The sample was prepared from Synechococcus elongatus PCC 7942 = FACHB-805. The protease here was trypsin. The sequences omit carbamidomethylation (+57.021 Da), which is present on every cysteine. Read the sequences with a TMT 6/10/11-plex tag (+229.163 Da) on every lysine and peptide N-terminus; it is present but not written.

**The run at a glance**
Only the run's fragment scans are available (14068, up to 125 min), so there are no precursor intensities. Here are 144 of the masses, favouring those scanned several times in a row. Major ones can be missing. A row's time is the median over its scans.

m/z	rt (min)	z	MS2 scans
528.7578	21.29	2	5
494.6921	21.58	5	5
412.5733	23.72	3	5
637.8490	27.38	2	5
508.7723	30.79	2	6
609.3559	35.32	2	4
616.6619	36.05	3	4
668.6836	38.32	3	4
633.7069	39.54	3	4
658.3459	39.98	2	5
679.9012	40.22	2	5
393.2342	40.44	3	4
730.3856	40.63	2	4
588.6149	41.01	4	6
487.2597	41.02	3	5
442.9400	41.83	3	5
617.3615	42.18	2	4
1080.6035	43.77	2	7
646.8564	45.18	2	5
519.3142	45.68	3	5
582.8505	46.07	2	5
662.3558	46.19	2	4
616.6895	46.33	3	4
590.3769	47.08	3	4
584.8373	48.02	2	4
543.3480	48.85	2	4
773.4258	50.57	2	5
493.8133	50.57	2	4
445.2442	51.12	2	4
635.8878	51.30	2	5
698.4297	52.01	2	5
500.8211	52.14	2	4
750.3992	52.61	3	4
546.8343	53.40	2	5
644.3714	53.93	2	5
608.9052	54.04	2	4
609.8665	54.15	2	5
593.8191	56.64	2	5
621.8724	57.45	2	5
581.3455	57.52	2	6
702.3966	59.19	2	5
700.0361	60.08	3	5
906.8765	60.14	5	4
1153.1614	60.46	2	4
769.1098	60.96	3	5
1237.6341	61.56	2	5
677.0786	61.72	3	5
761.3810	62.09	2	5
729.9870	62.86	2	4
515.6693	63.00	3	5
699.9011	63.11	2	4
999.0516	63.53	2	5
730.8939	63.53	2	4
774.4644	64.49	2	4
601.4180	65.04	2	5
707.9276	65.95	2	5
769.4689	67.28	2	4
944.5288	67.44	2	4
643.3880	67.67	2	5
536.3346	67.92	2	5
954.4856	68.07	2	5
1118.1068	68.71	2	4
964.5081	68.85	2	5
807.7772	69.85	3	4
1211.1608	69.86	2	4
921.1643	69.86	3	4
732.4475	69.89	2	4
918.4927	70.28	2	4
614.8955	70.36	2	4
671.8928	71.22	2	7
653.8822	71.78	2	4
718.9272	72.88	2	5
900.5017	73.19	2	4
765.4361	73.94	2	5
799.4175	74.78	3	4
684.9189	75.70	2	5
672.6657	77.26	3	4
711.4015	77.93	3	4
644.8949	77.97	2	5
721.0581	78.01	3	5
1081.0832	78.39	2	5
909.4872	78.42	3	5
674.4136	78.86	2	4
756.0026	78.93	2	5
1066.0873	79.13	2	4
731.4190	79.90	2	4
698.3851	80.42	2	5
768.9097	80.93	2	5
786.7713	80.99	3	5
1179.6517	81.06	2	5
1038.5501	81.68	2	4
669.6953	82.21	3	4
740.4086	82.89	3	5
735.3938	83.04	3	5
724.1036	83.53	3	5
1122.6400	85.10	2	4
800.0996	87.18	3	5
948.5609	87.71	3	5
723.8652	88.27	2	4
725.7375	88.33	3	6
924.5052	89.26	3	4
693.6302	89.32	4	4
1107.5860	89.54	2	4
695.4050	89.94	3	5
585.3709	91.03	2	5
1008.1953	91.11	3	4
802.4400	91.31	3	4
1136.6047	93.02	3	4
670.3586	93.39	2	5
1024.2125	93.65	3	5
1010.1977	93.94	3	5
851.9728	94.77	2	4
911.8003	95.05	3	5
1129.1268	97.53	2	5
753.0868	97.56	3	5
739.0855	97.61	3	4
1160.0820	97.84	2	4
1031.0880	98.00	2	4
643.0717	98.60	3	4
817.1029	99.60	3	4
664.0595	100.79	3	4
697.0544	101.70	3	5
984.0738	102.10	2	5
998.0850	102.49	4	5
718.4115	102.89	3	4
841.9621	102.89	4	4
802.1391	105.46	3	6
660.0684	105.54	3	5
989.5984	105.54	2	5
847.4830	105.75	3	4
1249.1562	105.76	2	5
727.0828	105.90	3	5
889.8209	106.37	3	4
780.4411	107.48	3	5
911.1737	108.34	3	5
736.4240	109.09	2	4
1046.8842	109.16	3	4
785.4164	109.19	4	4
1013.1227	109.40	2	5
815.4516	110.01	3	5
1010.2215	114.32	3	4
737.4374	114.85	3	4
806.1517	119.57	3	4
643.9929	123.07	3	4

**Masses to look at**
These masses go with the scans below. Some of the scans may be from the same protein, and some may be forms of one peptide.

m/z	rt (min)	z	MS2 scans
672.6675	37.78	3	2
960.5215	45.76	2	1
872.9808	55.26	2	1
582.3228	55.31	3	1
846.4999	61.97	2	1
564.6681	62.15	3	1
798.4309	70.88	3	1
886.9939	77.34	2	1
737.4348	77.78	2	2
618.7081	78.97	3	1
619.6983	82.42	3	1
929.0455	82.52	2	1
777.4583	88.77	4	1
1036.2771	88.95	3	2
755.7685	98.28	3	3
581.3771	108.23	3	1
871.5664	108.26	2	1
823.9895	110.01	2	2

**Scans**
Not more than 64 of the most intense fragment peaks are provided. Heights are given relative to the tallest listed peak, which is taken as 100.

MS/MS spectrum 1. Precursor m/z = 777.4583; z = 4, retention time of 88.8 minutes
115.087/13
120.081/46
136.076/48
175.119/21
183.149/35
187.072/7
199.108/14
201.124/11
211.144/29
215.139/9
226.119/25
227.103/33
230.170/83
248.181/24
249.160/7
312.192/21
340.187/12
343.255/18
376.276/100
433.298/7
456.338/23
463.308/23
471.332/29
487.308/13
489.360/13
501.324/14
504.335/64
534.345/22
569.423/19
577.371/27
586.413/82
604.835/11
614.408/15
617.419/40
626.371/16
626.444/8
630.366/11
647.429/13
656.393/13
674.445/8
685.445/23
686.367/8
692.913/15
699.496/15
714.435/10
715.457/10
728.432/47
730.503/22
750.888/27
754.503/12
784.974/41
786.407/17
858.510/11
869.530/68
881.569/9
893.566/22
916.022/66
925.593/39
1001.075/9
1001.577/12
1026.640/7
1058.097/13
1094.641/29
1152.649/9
Best candidate: GLAIKPDSSGALFDLGNVYLIQK [99%]
Protein: TPR repeat (Synpcc7942_0531, Q31QV6)
Fragment matches: 120.081 (imm(F)), 136.076 (imm(Y)), 230.170 (cleaved tag), 376.276 (y1), 471.332 (b5^2), 487.308 (y2-NH3), 504.335 (y2), 577.371 (b7^2), 617.419 (y3), 692.913 (b10^2), 728.432 (b11^2), 730.503 (y4), 784.974 (b12^2), 858.510 (b13^2), 893.566 (y5), 916.022 (b14^2), 1001.075 (b16^2), 1001.577 (b16^2 M+1), 1058.097 (b17^2)
Probably mixed in: LILGQDPQPLTPELPLK/3 at m/z 777.47, with 456.338 (b2), 489.360 (y2), 569.423 (b3), 586.413 (y3), 626.444 (b4), 699.496 (y4), 754.503 (b5), 869.530 (b6), 925.593 (y6), 1026.640 (y7), 1094.641 (b8)

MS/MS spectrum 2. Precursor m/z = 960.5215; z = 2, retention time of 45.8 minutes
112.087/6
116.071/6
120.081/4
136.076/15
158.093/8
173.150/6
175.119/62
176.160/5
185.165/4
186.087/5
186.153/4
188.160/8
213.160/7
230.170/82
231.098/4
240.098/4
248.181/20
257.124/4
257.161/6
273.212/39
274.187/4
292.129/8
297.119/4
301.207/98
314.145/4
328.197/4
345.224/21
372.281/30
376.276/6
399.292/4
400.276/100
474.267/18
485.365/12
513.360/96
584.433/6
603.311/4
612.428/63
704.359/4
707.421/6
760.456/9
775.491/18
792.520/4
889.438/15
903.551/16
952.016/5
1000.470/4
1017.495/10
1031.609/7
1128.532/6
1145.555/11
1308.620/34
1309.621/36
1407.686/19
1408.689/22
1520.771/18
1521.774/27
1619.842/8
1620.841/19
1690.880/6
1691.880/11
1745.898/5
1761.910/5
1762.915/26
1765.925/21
Best candidate: AVLVYQQGQTEEAVR [99%]
Protein: TPR repeat (Synpcc7942_0531, Q31QV6)
Fragment matches: 112.087 (imm(R-NH3)), 136.076 (imm(Y)), 158.093 (y1-NH3), 175.119 (y1), 185.165 (internal VL-CO), 186.087 (internal QG), 213.160 (internal VL), 230.170 (cleaved tag), 231.098 (internal TE), 257.124 (internal QQ), 257.161 (y2-NH3), 273.212 (a1), 274.187 (y2), 292.129 (internal YQ), 301.207 (b1), 314.145 (internal QQG), 328.197 (y3-NH3), 345.224 (y3), 372.281 (a2), 400.276 (b2), 474.267 (y4), 485.365 (a3), 513.360 (b3), 584.433 (a4), 603.311 (y5), 612.428 (b4), 704.359 (y6), 775.491 (b5), 889.438 (y8), 903.551 (b6), 952.016 (precursor-NH3^2), 1000.470 (y9-NH3), 1017.495 (y9), 1031.609 (b7), 1128.532 (y10-NH3), 1145.555 (y10), 1308.620 (y11), 1309.621 (y11 M+1), 1407.686 (y12), 1408.689 (y12 M+1), 1520.771 (y13), 1521.774 (y13 M+1), 1619.842 (y14)

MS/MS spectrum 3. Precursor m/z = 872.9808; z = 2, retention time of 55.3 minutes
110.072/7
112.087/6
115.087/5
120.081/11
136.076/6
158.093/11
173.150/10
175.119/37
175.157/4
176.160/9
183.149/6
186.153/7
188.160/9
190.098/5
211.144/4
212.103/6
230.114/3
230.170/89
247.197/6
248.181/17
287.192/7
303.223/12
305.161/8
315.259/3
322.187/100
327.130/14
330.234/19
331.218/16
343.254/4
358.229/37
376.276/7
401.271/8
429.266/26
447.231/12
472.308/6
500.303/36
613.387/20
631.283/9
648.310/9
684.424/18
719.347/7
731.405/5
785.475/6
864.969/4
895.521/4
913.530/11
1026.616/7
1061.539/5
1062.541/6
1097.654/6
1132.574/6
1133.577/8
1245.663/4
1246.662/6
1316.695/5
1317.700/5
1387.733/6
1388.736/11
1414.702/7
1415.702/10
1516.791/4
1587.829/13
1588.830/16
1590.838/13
Best candidate: QAALATQLAPNDFR [99%]
Protein: TPR repeat (Synpcc7942_0531, Q31QV6)
Fragment matches: 112.087 (imm(R-NH3)), 120.081 (imm(F)), 158.093 (y1-NH3), 175.119 (y1), 212.103 (internal PN), 230.114 (internal TQ), 230.170 (cleaved tag), 305.161 (y2-NH3), 322.187 (y2), 327.130 (internal PND), 330.234 (a1), 358.229 (b1), 401.271 (a2), 429.266 (b2), 472.308 (a3), 500.303 (b3), 613.387 (b4), 631.283 (y5-NH3), 648.310 (y5), 684.424 (b5), 719.347 (y6), 785.475 (b6), 895.521 (b7-H2O), 913.530 (b7), 1026.616 (b8), 1061.539 (y9), 1062.541 (y9 M+1), 1097.654 (b9), 1132.574 (y10), 1133.577 (y10 M+1), 1245.663 (y11), 1246.662 (y11 M+1), 1316.695 (y12), 1317.700 (y12 M+1), 1387.733 (y13)

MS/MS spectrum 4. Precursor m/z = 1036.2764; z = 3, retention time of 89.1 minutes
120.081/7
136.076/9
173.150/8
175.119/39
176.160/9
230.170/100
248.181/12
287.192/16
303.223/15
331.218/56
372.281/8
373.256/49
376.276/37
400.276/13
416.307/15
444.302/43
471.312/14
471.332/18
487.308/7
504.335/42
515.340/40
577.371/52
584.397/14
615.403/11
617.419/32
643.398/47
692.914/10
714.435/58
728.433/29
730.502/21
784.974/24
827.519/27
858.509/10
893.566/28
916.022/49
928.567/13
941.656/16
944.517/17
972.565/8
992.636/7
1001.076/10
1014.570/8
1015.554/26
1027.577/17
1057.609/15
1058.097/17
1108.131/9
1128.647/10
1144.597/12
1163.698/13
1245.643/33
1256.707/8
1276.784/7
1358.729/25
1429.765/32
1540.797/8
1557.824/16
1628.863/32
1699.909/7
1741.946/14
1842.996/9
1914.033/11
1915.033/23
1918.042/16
The same neutral mass as scan 1, in a different charge state and at about the same time. Shared peaks include scan 1's b14^2, b16^2, b17^2, y1, y2, y3, y4 and y5.
Best candidate: GLAIKPDSSGALFDLGNVYLIQK [99%]
Protein: TPR repeat (Synpcc7942_0531, Q31QV6)
Fragment matches: 120.081 (imm(F)), 136.076 (imm(Y)), 230.170 (cleaved tag), 287.192 (b1), 372.281 (a2), 376.276 (y1), 400.276 (b2), 471.312 (b3), 471.332 (b5^2), 487.308 (y2-NH3), 504.335 (y2), 577.371 (b7^2), 584.397 (b4), 617.419 (y3), 692.914 (b10^2), 728.433 (b11^2), 730.502 (y4), 784.974 (b12^2), 858.509 (b13^2), 893.566 (y5), 916.022 (b14^2), 941.656 (b5), 972.565 (b15^2), 992.636 (y6), 1001.076 (b16^2), 1058.097 (b17^2), 1163.698 (y8), 1276.784 (y9)
Probably mixed in: TIAQALTEAGAQLSDVVR/2 at m/z 1036.58, with 175.119 (y1), 373.256 (y3), 444.302 (b2), 515.340 (b3), 643.398 (b4), 714.435 (b5), 827.519 (b6), 928.567 (b7), 944.517 (y9), 1015.554 (y10), 1057.609 (b8), 1128.647 (b9), 1144.597 (y11), 1245.643 (y12), 1256.707 (b11), 1358.729 (y13), 1429.765 (y14), 1557.824 (y15), 1628.863 (y16), 1699.909 (b15), 1741.946 (y17)

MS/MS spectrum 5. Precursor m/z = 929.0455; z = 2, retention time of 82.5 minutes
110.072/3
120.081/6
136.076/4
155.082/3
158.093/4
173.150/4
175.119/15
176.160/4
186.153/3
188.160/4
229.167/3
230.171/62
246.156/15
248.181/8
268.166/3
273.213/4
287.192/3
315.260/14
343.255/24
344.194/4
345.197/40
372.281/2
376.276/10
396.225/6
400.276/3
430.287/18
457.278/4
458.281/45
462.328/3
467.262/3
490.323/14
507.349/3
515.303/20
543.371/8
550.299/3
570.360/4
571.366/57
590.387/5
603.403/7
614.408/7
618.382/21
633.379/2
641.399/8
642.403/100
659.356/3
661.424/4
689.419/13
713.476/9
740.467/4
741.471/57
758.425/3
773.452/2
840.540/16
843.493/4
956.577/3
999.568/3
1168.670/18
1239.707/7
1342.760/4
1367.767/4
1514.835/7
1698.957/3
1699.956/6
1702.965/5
Best candidate: LFQAPGLQATLLEAR [99%]
Protein: TPR repeat (Synpcc7942_0531, Q31QV6)
Fragment matches: 120.081 (imm(F)), 158.093 (y1-NH3), 175.119 (y1), 230.171 (cleaved tag), 246.156 (y2), 268.166 (internal PGL), 315.260 (a1), 343.255 (b1), 396.225 (internal PGLQ), 462.328 (a2), 467.262 (internal PGLQA), 490.323 (b2), 590.387 (a3), 618.382 (b3), 661.424 (a4), 689.419 (b4), 773.452 (y7), 843.493 (b6), 956.577 (b7), 1168.670 (y11), 1239.707 (y12), 1367.767 (y13), 1514.835 (y14)

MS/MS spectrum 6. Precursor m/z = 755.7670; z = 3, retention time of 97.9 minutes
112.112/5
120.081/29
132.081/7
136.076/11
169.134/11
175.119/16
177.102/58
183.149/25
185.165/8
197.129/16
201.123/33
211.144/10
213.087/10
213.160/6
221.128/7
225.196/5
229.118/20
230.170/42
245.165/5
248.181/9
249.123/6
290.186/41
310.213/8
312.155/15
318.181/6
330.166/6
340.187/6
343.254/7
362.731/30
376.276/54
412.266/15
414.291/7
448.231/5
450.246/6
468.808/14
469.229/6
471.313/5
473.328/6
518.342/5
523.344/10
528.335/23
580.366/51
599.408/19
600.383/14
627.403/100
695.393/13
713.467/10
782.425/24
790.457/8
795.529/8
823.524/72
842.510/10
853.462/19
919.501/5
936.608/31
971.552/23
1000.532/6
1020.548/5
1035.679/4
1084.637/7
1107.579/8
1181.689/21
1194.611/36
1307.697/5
Best candidate: LAGGVPVIVETFASDGFK [99%]
Protein: Aminotransferase (Synpcc7942_2545, Q31K44)
Fragment matches: 120.081 (imm(F)), 169.134 (internal VP-CO), 185.165 (internal VI-CO), 197.129 (internal VP), 201.123 (internal VE-CO), 213.160 (internal VI), 221.128 (internal TF-CO), 229.118 (internal VE), 230.170 (cleaved tag), 249.123 (internal TF), 310.213 (internal PVI), 312.155 (internal VET-H2O), 330.166 (internal VET), 343.254 (b1), 376.276 (y1), 414.291 (b2), 471.313 (b3), 523.344 (y2), 528.335 (b4), 580.366 (y3), 599.408 (a5), 627.403 (b5), 695.393 (y4), 782.425 (y5), 795.529 (a7), 823.524 (b7), 853.462 (y6), 936.608 (b8), 1000.532 (y7), 1035.679 (b9)

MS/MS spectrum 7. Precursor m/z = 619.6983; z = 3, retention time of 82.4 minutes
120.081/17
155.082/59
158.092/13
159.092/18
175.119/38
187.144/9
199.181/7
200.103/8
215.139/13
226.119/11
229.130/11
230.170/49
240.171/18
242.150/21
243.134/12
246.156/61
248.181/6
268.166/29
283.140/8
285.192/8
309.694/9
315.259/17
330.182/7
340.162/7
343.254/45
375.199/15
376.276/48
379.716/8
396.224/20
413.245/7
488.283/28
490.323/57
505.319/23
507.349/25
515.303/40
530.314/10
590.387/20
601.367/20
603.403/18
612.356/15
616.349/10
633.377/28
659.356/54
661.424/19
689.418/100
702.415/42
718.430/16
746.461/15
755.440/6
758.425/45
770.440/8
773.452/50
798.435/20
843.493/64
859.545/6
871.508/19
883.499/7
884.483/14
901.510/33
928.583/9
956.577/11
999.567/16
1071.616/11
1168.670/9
Same neutral mass as scan 5, at another charge and at about the same time. Recurring here: that scan's b2, b4, b6, b7, y1, y2, y7 and y11.
Best candidate: LFQAPGLQATLLEAR [99%]
Protein: TPR repeat (Synpcc7942_0531, Q31QV6)
Fragment matches: 120.081 (imm(F)), 155.082 (internal PG), 158.092 (y1-NH3), 175.119 (y1), 187.144 (internal TL-CO), 200.103 (internal QA), 215.139 (internal TL), 226.119 (internal APG), 229.130 (y2-NH3), 230.170 (cleaved tag), 242.150 (internal LQ), 243.134 (internal LE), 246.156 (y2), 268.166 (internal PGL), 315.259 (a1), 343.254 (b1), 375.199 (y3), 396.224 (internal PGLQ), 488.283 (y4), 490.323 (b2), 590.387 (a3), 601.367 (y5), 661.424 (a4), 689.418 (b4), 702.415 (y6), 755.440 (y7-H2O), 773.452 (y7), 843.493 (b6), 883.499 (y8-H2O), 884.483 (y8-NH3), 901.510 (y8), 928.583 (a7), 956.577 (b7), 1071.616 (y10), 1168.670 (y11)
Probably mixed in: GLDPWIEVDGGLK/3 at m/z 619.69, with 376.276 (y1), 515.303 (b3), 603.403 (y4), 612.356 (b4), 718.430 (y5), 798.435 (b5)

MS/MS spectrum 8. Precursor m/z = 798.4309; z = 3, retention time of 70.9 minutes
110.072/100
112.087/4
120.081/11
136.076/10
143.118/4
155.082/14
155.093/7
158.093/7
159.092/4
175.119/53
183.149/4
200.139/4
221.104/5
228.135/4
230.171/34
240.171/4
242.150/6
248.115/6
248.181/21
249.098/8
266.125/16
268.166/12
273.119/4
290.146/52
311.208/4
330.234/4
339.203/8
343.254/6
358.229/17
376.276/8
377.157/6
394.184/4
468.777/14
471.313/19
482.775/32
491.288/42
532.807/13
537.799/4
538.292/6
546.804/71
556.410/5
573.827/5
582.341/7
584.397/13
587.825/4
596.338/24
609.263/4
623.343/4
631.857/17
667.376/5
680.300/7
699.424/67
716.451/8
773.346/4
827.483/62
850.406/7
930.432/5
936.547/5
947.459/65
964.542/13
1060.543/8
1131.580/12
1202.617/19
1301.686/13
Best candidate: QLLDQHQVAAIPGIAFGDDR [99%]
Protein: Aminotransferase (Synpcc7942_2545, Q31K44)
Fragment matches: 110.072 (imm(H)), 112.087 (imm(R-NH3)), 120.081 (imm(F)), 155.082 (internal PG), 158.093 (y1-NH3), 175.119 (y1), 200.139 (internal QV-CO), 228.135 (internal QV), 230.171 (cleaved tag), 242.150 (internal VAA), 266.125 (internal QH), 268.166 (internal IPG), 273.119 (y2-NH3), 290.146 (y2), 330.234 (a1), 339.203 (internal AIPG), 358.229 (b1), 394.184 (internal QHQ), 471.313 (b2), 482.775 (b6^2), 537.799 (b7-H2O^2), 538.292 (b7-NH3^2), 546.804 (b7^2), 584.397 (b3), 587.825 (b8-NH3^2), 596.338 (b8^2), 609.263 (y5), 623.343 (b9-NH3^2), 631.857 (b9^2), 667.376 (b10^2), 680.300 (y6), 699.424 (b4), 827.483 (b5), 850.406 (y8), 930.432 (y9-NH3), 936.547 (a6), 947.459 (y9), 964.542 (b6), 1060.543 (y10), 1131.580 (y11), 1202.617 (y12), 1301.686 (y13)

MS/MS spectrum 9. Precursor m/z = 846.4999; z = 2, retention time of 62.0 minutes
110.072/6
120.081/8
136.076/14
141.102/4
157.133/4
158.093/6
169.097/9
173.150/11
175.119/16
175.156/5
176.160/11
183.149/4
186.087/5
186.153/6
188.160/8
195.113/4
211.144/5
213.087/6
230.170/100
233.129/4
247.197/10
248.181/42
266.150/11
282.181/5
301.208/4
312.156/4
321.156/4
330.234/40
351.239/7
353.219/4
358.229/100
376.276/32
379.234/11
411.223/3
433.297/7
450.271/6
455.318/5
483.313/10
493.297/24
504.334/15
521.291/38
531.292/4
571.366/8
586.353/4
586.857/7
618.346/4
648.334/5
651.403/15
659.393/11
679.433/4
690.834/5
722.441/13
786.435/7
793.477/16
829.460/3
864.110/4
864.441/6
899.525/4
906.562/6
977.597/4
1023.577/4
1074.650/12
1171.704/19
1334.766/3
Best candidate: QYPPAIAAFQK [99%]
Protein: TPR repeat (Synpcc7942_0531, Q31QV6)
Fragment matches: 120.081 (imm(F)), 136.076 (imm(Y)), 141.102 (internal PA-CO), 169.097 (internal PA), 195.113 (internal PP), 230.170 (cleaved tag), 266.150 (internal PPA), 282.181 (internal PAI), 330.234 (a1), 353.219 (internal PAIA), 358.229 (b1), 376.276 (y1), 379.234 (internal PPAI), 450.271 (internal PPAIA), 493.297 (a2), 504.334 (y2), 521.291 (b2), 586.353 (y9^2), 618.346 (b3), 651.403 (y3), 722.441 (y4), 786.435 (b5), 793.477 (y5), 899.525 (b6), 906.562 (y6), 977.597 (y7), 1023.577 (b8-H2O), 1074.650 (y8), 1171.704 (y9), 1334.766 (y10)

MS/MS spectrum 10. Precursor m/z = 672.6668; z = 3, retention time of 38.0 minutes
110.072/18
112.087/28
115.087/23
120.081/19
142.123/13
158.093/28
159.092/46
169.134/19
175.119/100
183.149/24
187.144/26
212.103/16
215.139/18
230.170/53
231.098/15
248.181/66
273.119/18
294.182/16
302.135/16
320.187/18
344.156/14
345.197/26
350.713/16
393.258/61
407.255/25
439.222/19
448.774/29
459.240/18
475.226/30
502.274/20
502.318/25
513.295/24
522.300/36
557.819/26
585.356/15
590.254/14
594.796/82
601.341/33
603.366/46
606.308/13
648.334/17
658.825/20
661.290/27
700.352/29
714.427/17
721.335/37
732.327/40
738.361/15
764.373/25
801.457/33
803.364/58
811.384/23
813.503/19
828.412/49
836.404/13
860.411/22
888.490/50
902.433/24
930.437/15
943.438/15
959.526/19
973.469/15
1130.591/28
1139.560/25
Best candidate: DNFDRPVDQPNWQR [99%]
Protein: Uncharacterized protein (Synpcc7942_1646, Q31MP3)
Fragment matches: 112.087 (imm(R-NH3)), 120.081 (imm(F)), 158.093 (y1-NH3), 159.092 (imm(W)), 175.119 (y1), 230.170 (cleaved tag), 345.197 (b1), 439.222 (b5^2), 459.240 (b2), 594.796 (b8^2), 606.308 (b3), 648.334 (y10^2), 658.825 (b9^2), 700.352 (y5), 721.335 (b4), 764.373 (b11^2), 811.384 (y6-NH3), 828.412 (y6), 836.404 (y13^2), 860.411 (b5-NH3), 943.438 (y7), 1139.560 (y9)

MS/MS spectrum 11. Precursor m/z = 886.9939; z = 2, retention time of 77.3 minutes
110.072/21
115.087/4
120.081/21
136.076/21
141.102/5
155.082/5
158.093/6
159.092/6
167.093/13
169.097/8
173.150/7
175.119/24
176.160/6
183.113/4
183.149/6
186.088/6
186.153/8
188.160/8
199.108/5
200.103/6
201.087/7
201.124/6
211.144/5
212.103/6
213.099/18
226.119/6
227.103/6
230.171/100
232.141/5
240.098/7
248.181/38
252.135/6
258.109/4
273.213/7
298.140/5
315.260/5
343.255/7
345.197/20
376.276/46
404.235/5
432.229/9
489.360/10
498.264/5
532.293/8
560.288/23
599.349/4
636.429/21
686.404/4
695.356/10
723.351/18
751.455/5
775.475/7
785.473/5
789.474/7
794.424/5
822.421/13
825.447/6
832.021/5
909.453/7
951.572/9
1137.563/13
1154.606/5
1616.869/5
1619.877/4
Best candidate: DSQYVSLDFLK [99%]
Protein: TPR repeat (Synpcc7942_0531, Q31QV6)
Fragment matches: 120.081 (imm(F)), 136.076 (imm(Y)), 230.171 (cleaved tag), 345.197 (b1), 376.276 (y1), 404.235 (a2), 432.229 (b2), 489.360 (y2), 532.293 (a3), 560.288 (b3), 636.429 (y3), 695.356 (a4), 723.351 (b4), 751.455 (y4), 794.424 (a5), 822.421 (b5), 909.453 (b6), 951.572 (y6), 1137.563 (b8)

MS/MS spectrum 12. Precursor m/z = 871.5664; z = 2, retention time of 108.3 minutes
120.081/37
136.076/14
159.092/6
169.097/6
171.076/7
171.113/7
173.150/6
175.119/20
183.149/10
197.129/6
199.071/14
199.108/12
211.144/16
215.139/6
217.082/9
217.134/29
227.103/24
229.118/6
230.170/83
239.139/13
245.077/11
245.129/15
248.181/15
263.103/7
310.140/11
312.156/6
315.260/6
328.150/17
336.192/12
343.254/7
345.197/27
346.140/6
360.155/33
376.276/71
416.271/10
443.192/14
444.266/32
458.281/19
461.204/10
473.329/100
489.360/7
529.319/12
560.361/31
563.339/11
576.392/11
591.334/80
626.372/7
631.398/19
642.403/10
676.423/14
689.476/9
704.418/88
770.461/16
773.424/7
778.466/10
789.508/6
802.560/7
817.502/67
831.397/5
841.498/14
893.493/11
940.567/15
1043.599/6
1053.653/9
Best candidate: LDALQAVILSIK [99%]
Protein: Pleiotropic regulatory protein-like (Synpcc7942_0071, Q31S66)
Fragment matches: 230.170 (cleaved tag), 315.260 (a1), 343.254 (b1), 376.276 (y1), 458.281 (b2), 489.360 (y2), 529.319 (b3), 576.392 (y3), 642.403 (b4), 689.476 (y4), 770.461 (b5), 802.560 (y5), 841.498 (b6), 940.567 (b7), 1053.653 (b8)
Probably mixed in: DVFILPETPFDTLDFASPK/3 at m/z 870.81, with 444.266 (b2), 473.329 (y2), 560.361 (y3), 591.334 (b3), 631.398 (y4), 704.418 (b4), 778.466 (y5), 817.502 (b5), 893.493 (y6), 1043.599 (b7)

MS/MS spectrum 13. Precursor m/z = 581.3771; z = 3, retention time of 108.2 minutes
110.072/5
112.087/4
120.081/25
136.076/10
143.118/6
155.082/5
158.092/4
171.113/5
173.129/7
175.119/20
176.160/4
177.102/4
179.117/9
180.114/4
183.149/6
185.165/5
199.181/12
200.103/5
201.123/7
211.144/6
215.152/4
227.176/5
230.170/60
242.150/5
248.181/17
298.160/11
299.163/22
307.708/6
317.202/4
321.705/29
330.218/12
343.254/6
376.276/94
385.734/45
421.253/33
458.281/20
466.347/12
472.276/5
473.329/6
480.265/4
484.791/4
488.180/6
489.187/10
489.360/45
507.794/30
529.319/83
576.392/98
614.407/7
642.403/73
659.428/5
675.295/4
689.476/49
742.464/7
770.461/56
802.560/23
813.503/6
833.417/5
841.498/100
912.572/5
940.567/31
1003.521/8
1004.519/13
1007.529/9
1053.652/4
Same neutral mass as scan 12, at another charge and at about the same time. The peaks in common include that scan's b6, b7, b8, y1, y2, y3, y4 and y5.
Best candidate: LDALQAVILSIK [99%]
Protein: Pleiotropic regulatory protein-like (Synpcc7942_0071, Q31S66)
Fragment matches: 143.118 (internal AV-CO), 171.113 (internal AV), 173.129 (internal LS-CO), 199.181 (internal IL-CO), 200.103 (internal QA), 201.123 (internal LS), 227.176 (internal IL), 230.170 (cleaved tag), 242.150 (internal LQ), 343.254 (b1), 376.276 (y1), 458.281 (b2), 489.360 (y2), 529.319 (b3), 576.392 (y3), 614.407 (a4), 642.403 (b4), 689.476 (y4), 742.464 (a5), 770.461 (b5), 802.560 (y5), 813.503 (a6), 841.498 (b6), 912.572 (a7), 940.567 (b7), 1053.652 (b8)

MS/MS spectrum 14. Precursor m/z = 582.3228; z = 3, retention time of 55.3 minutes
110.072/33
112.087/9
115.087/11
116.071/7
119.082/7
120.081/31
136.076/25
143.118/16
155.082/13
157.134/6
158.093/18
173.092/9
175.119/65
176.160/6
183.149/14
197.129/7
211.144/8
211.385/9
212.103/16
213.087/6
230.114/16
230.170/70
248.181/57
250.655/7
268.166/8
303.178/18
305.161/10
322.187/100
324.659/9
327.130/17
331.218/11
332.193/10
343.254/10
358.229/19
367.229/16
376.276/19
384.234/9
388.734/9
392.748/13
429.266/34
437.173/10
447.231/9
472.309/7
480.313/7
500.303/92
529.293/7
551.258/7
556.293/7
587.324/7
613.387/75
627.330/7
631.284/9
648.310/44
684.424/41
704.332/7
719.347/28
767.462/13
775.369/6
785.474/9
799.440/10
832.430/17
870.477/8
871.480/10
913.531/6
The same neutral mass as scan 3, at another charge and at about the same time. Shared peaks include scan 3's b4, b5, b6, b7, y1, y2, y5 and y6.
Best candidate: QAALATQLAPNDFR [99%]
Protein: TPR repeat (Synpcc7942_0531, Q31QV6)
Fragment matches: 112.087 (imm(R-NH3)), 120.081 (imm(F)), 155.082 (internal AT-H2O), 158.093 (y1-NH3), 173.092 (internal AT), 175.119 (y1), 212.103 (internal PN), 230.114 (internal TQ), 230.170 (cleaved tag), 305.161 (y2-NH3), 322.187 (y2), 324.659 (y5^2), 327.130 (internal PND), 358.229 (b1), 429.266 (b2), 472.309 (a3), 500.303 (b3), 551.258 (y4), 613.387 (b4), 631.284 (y5-NH3), 648.310 (y5), 684.424 (b5), 719.347 (y6), 767.462 (b6-H2O), 785.474 (b6), 832.430 (y7), 913.531 (b7)

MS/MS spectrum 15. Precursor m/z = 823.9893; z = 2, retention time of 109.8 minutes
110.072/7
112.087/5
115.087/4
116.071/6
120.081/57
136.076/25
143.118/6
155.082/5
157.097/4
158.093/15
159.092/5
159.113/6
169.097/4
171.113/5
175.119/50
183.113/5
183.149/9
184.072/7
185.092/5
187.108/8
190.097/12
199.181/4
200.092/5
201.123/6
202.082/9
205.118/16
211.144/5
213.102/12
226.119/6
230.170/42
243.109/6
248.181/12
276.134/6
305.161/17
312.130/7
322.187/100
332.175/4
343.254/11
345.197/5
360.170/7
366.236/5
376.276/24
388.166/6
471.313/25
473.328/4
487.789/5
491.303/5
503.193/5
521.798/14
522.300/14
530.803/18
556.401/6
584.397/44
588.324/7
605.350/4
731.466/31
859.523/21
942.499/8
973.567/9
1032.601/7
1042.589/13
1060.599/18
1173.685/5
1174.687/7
Best candidate: LQLFQNSLLGVSV [99%]
Protein: Aminotransferase (Synpcc7942_2545, Q31K44)
Fragment matches: 120.081 (imm(F)), 187.108 (y2-H2O), 205.118 (y2), 230.170 (cleaved tag), 343.254 (b1), 471.313 (b2), 556.401 (a3), 584.397 (b3), 731.466 (b4), 859.523 (b5), 973.567 (b6), 1032.601 (a7), 1042.589 (b7-H2O), 1060.599 (b7), 1173.685 (b8), 1174.687 (b8 M+1)

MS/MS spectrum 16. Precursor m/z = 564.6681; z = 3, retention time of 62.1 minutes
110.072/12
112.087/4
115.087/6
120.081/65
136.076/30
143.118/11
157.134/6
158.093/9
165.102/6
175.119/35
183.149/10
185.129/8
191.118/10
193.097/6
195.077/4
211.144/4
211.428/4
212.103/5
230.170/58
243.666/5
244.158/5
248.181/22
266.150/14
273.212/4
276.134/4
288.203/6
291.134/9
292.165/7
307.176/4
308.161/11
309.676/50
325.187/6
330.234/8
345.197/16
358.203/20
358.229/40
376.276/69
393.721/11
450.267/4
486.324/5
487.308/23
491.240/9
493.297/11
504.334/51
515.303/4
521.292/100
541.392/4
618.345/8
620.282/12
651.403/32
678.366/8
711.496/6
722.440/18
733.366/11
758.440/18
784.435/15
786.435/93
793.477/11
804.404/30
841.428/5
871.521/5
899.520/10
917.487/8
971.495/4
Same neutral mass as scan 9, at another charge and at about the same time. The peaks in common include scan 9's b3, b5, b6, y1, y2, y3, y4 and y5.
Best candidate: QYPPAIAAFQK [99%]
Protein: TPR repeat (Synpcc7942_0531, Q31QV6)
Fragment matches: 120.081 (imm(F)), 136.076 (imm(Y)), 157.134 (internal AI-CO), 185.129 (internal AI), 230.170 (cleaved tag), 244.158 (y2-NH3^2), 266.150 (internal PPA), 276.134 (internal FQ), 330.234 (a1), 358.229 (b1), 376.276 (y1), 486.324 (y2-H2O), 487.308 (y2-NH3), 493.297 (a2), 504.334 (y2), 521.292 (b2), 618.345 (b3), 651.403 (y3), 722.440 (y4), 758.440 (a5), 786.435 (b5), 793.477 (y5), 871.521 (a6), 899.520 (b6)

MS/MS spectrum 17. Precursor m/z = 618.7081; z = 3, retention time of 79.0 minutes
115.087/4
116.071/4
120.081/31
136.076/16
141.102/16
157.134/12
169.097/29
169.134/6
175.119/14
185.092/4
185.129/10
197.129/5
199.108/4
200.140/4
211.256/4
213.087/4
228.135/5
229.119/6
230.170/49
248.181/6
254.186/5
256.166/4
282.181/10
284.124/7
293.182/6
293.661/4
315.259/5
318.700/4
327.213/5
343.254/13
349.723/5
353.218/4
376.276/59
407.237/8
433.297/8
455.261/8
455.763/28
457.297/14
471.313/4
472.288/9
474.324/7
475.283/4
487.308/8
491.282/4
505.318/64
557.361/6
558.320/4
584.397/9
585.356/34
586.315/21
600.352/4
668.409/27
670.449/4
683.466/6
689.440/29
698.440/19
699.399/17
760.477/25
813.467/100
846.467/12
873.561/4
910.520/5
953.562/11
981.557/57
Best candidate: LNQLDPAIAALEK [99%]
Protein: TPR repeat (Synpcc7942_0531, Q31QV6)
Fragment matches: 141.102 (internal PA-CO), 157.134 (internal AI-CO), 169.097 (internal PA), 185.092 (internal DP-CO), 185.129 (internal AI), 213.087 (internal DP), 229.119 (internal LD), 230.170 (cleaved tag), 256.166 (internal AIA), 282.181 (internal PAI), 284.124 (internal DPA), 315.259 (a1), 343.254 (b1), 353.218 (internal PAIA), 376.276 (y1), 457.297 (b2), 487.308 (y2-H2O), 505.318 (y2), 557.361 (a3), 585.356 (b3), 670.449 (a4), 689.440 (y4), 698.440 (b4), 760.477 (y5), 813.467 (b5), 873.561 (y6), 910.520 (b6), 953.562 (a7), 981.557 (b7)

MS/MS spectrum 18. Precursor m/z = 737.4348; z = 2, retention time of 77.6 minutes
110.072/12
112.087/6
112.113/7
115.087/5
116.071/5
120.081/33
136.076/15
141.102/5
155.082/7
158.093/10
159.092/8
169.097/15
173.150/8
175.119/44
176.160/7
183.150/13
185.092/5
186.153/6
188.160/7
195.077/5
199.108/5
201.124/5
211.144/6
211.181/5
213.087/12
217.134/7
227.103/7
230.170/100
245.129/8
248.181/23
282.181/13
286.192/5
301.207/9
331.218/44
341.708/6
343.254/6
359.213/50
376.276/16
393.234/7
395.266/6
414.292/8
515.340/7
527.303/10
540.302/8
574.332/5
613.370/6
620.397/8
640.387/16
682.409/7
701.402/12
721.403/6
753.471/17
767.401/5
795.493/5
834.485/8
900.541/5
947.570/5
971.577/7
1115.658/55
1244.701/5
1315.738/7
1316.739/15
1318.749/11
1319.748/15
Best candidate: EPAILFALGSAR [99%]
Protein: TPR repeat (Synpcc7942_0531, Q31QV6)
Fragment matches: 112.087 (imm(R-NH3)), 120.081 (imm(F)), 158.093 (y1-NH3), 175.119 (y1), 230.170 (cleaved tag), 282.181 (internal PAI), 331.218 (a1), 359.213 (b1), 395.266 (internal PAIL), 527.303 (b3), 574.332 (y6), 613.370 (internal PAILFA), 640.387 (b4), 721.403 (y7), 753.471 (b5), 834.485 (y8), 900.541 (b6), 947.570 (y9), 971.577 (b7), 1115.658 (y11)

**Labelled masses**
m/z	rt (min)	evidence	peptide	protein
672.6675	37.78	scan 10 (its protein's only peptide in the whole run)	DNFDRPVDQPNWQR	Uncharacterized protein (Q31MP3) (rests on one peptide)
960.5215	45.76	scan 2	AVLVYQQGQTEEAVR	TPR repeat (Q31QV6)
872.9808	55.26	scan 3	QAALATQLAPNDFR	TPR repeat (Q31QV6)
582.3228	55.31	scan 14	QAALATQLAPNDFR	TPR repeat (Q31QV6)
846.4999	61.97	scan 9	QYPPAIAAFQK	TPR repeat (Q31QV6)
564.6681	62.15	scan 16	QYPPAIAAFQK	TPR repeat (Q31QV6)
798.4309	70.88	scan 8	QLLDQHQVAAIPGIAFGDDR	Aminotransferase (Q31K44)
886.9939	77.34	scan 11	DSQYVSLDFLK	TPR repeat (Q31QV6)
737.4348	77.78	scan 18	EPAILFALGSAR	TPR repeat (Q31QV6)
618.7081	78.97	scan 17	LNQLDPAIAALEK	TPR repeat (Q31QV6)
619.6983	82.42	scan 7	LFQAPGLQATLLEAR	TPR repeat (Q31QV6)
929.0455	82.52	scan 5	LFQAPGLQATLLEAR	TPR repeat (Q31QV6)
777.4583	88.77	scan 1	GLAIKPDSSGALFDLGNVYLIQK	TPR repeat (Q31QV6)
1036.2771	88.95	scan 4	GLAIKPDSSGALFDLGNVYLIQK	TPR repeat (Q31QV6)
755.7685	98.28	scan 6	LAGGVPVIVETFASDGFK	Aminotransferase (Q31K44)
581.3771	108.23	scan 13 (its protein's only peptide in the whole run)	LDALQAVILSIK	Pleiotropic regulatory protein-like (Q31S66) (rests on one peptide)
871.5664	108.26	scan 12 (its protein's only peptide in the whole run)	LDALQAVILSIK	Pleiotropic regulatory protein-like (Q31S66) (rests on one peptide)
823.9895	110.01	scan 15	LQLFQNSLLGVSV	Aminotransferase (Q31K44)

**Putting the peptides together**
- Scans 1, 2, 3, 4, 5, 7, 9, 11, 14, 16, 17 and 18: 8 peptides of TPR repeat (Synpcc7942_0531, Q31QV6). These scans cover residues 64-77, 89-101, 109-120, 136-169, 219-233, 242-252 and 267-281 of its 287 residues.
- Scans 6, 8 and 15: 3 peptides of Aminotransferase (Synpcc7942_2545, Q31K44). These scans cover residues 133-150, 341-360 and 380-392 of its 392 residues.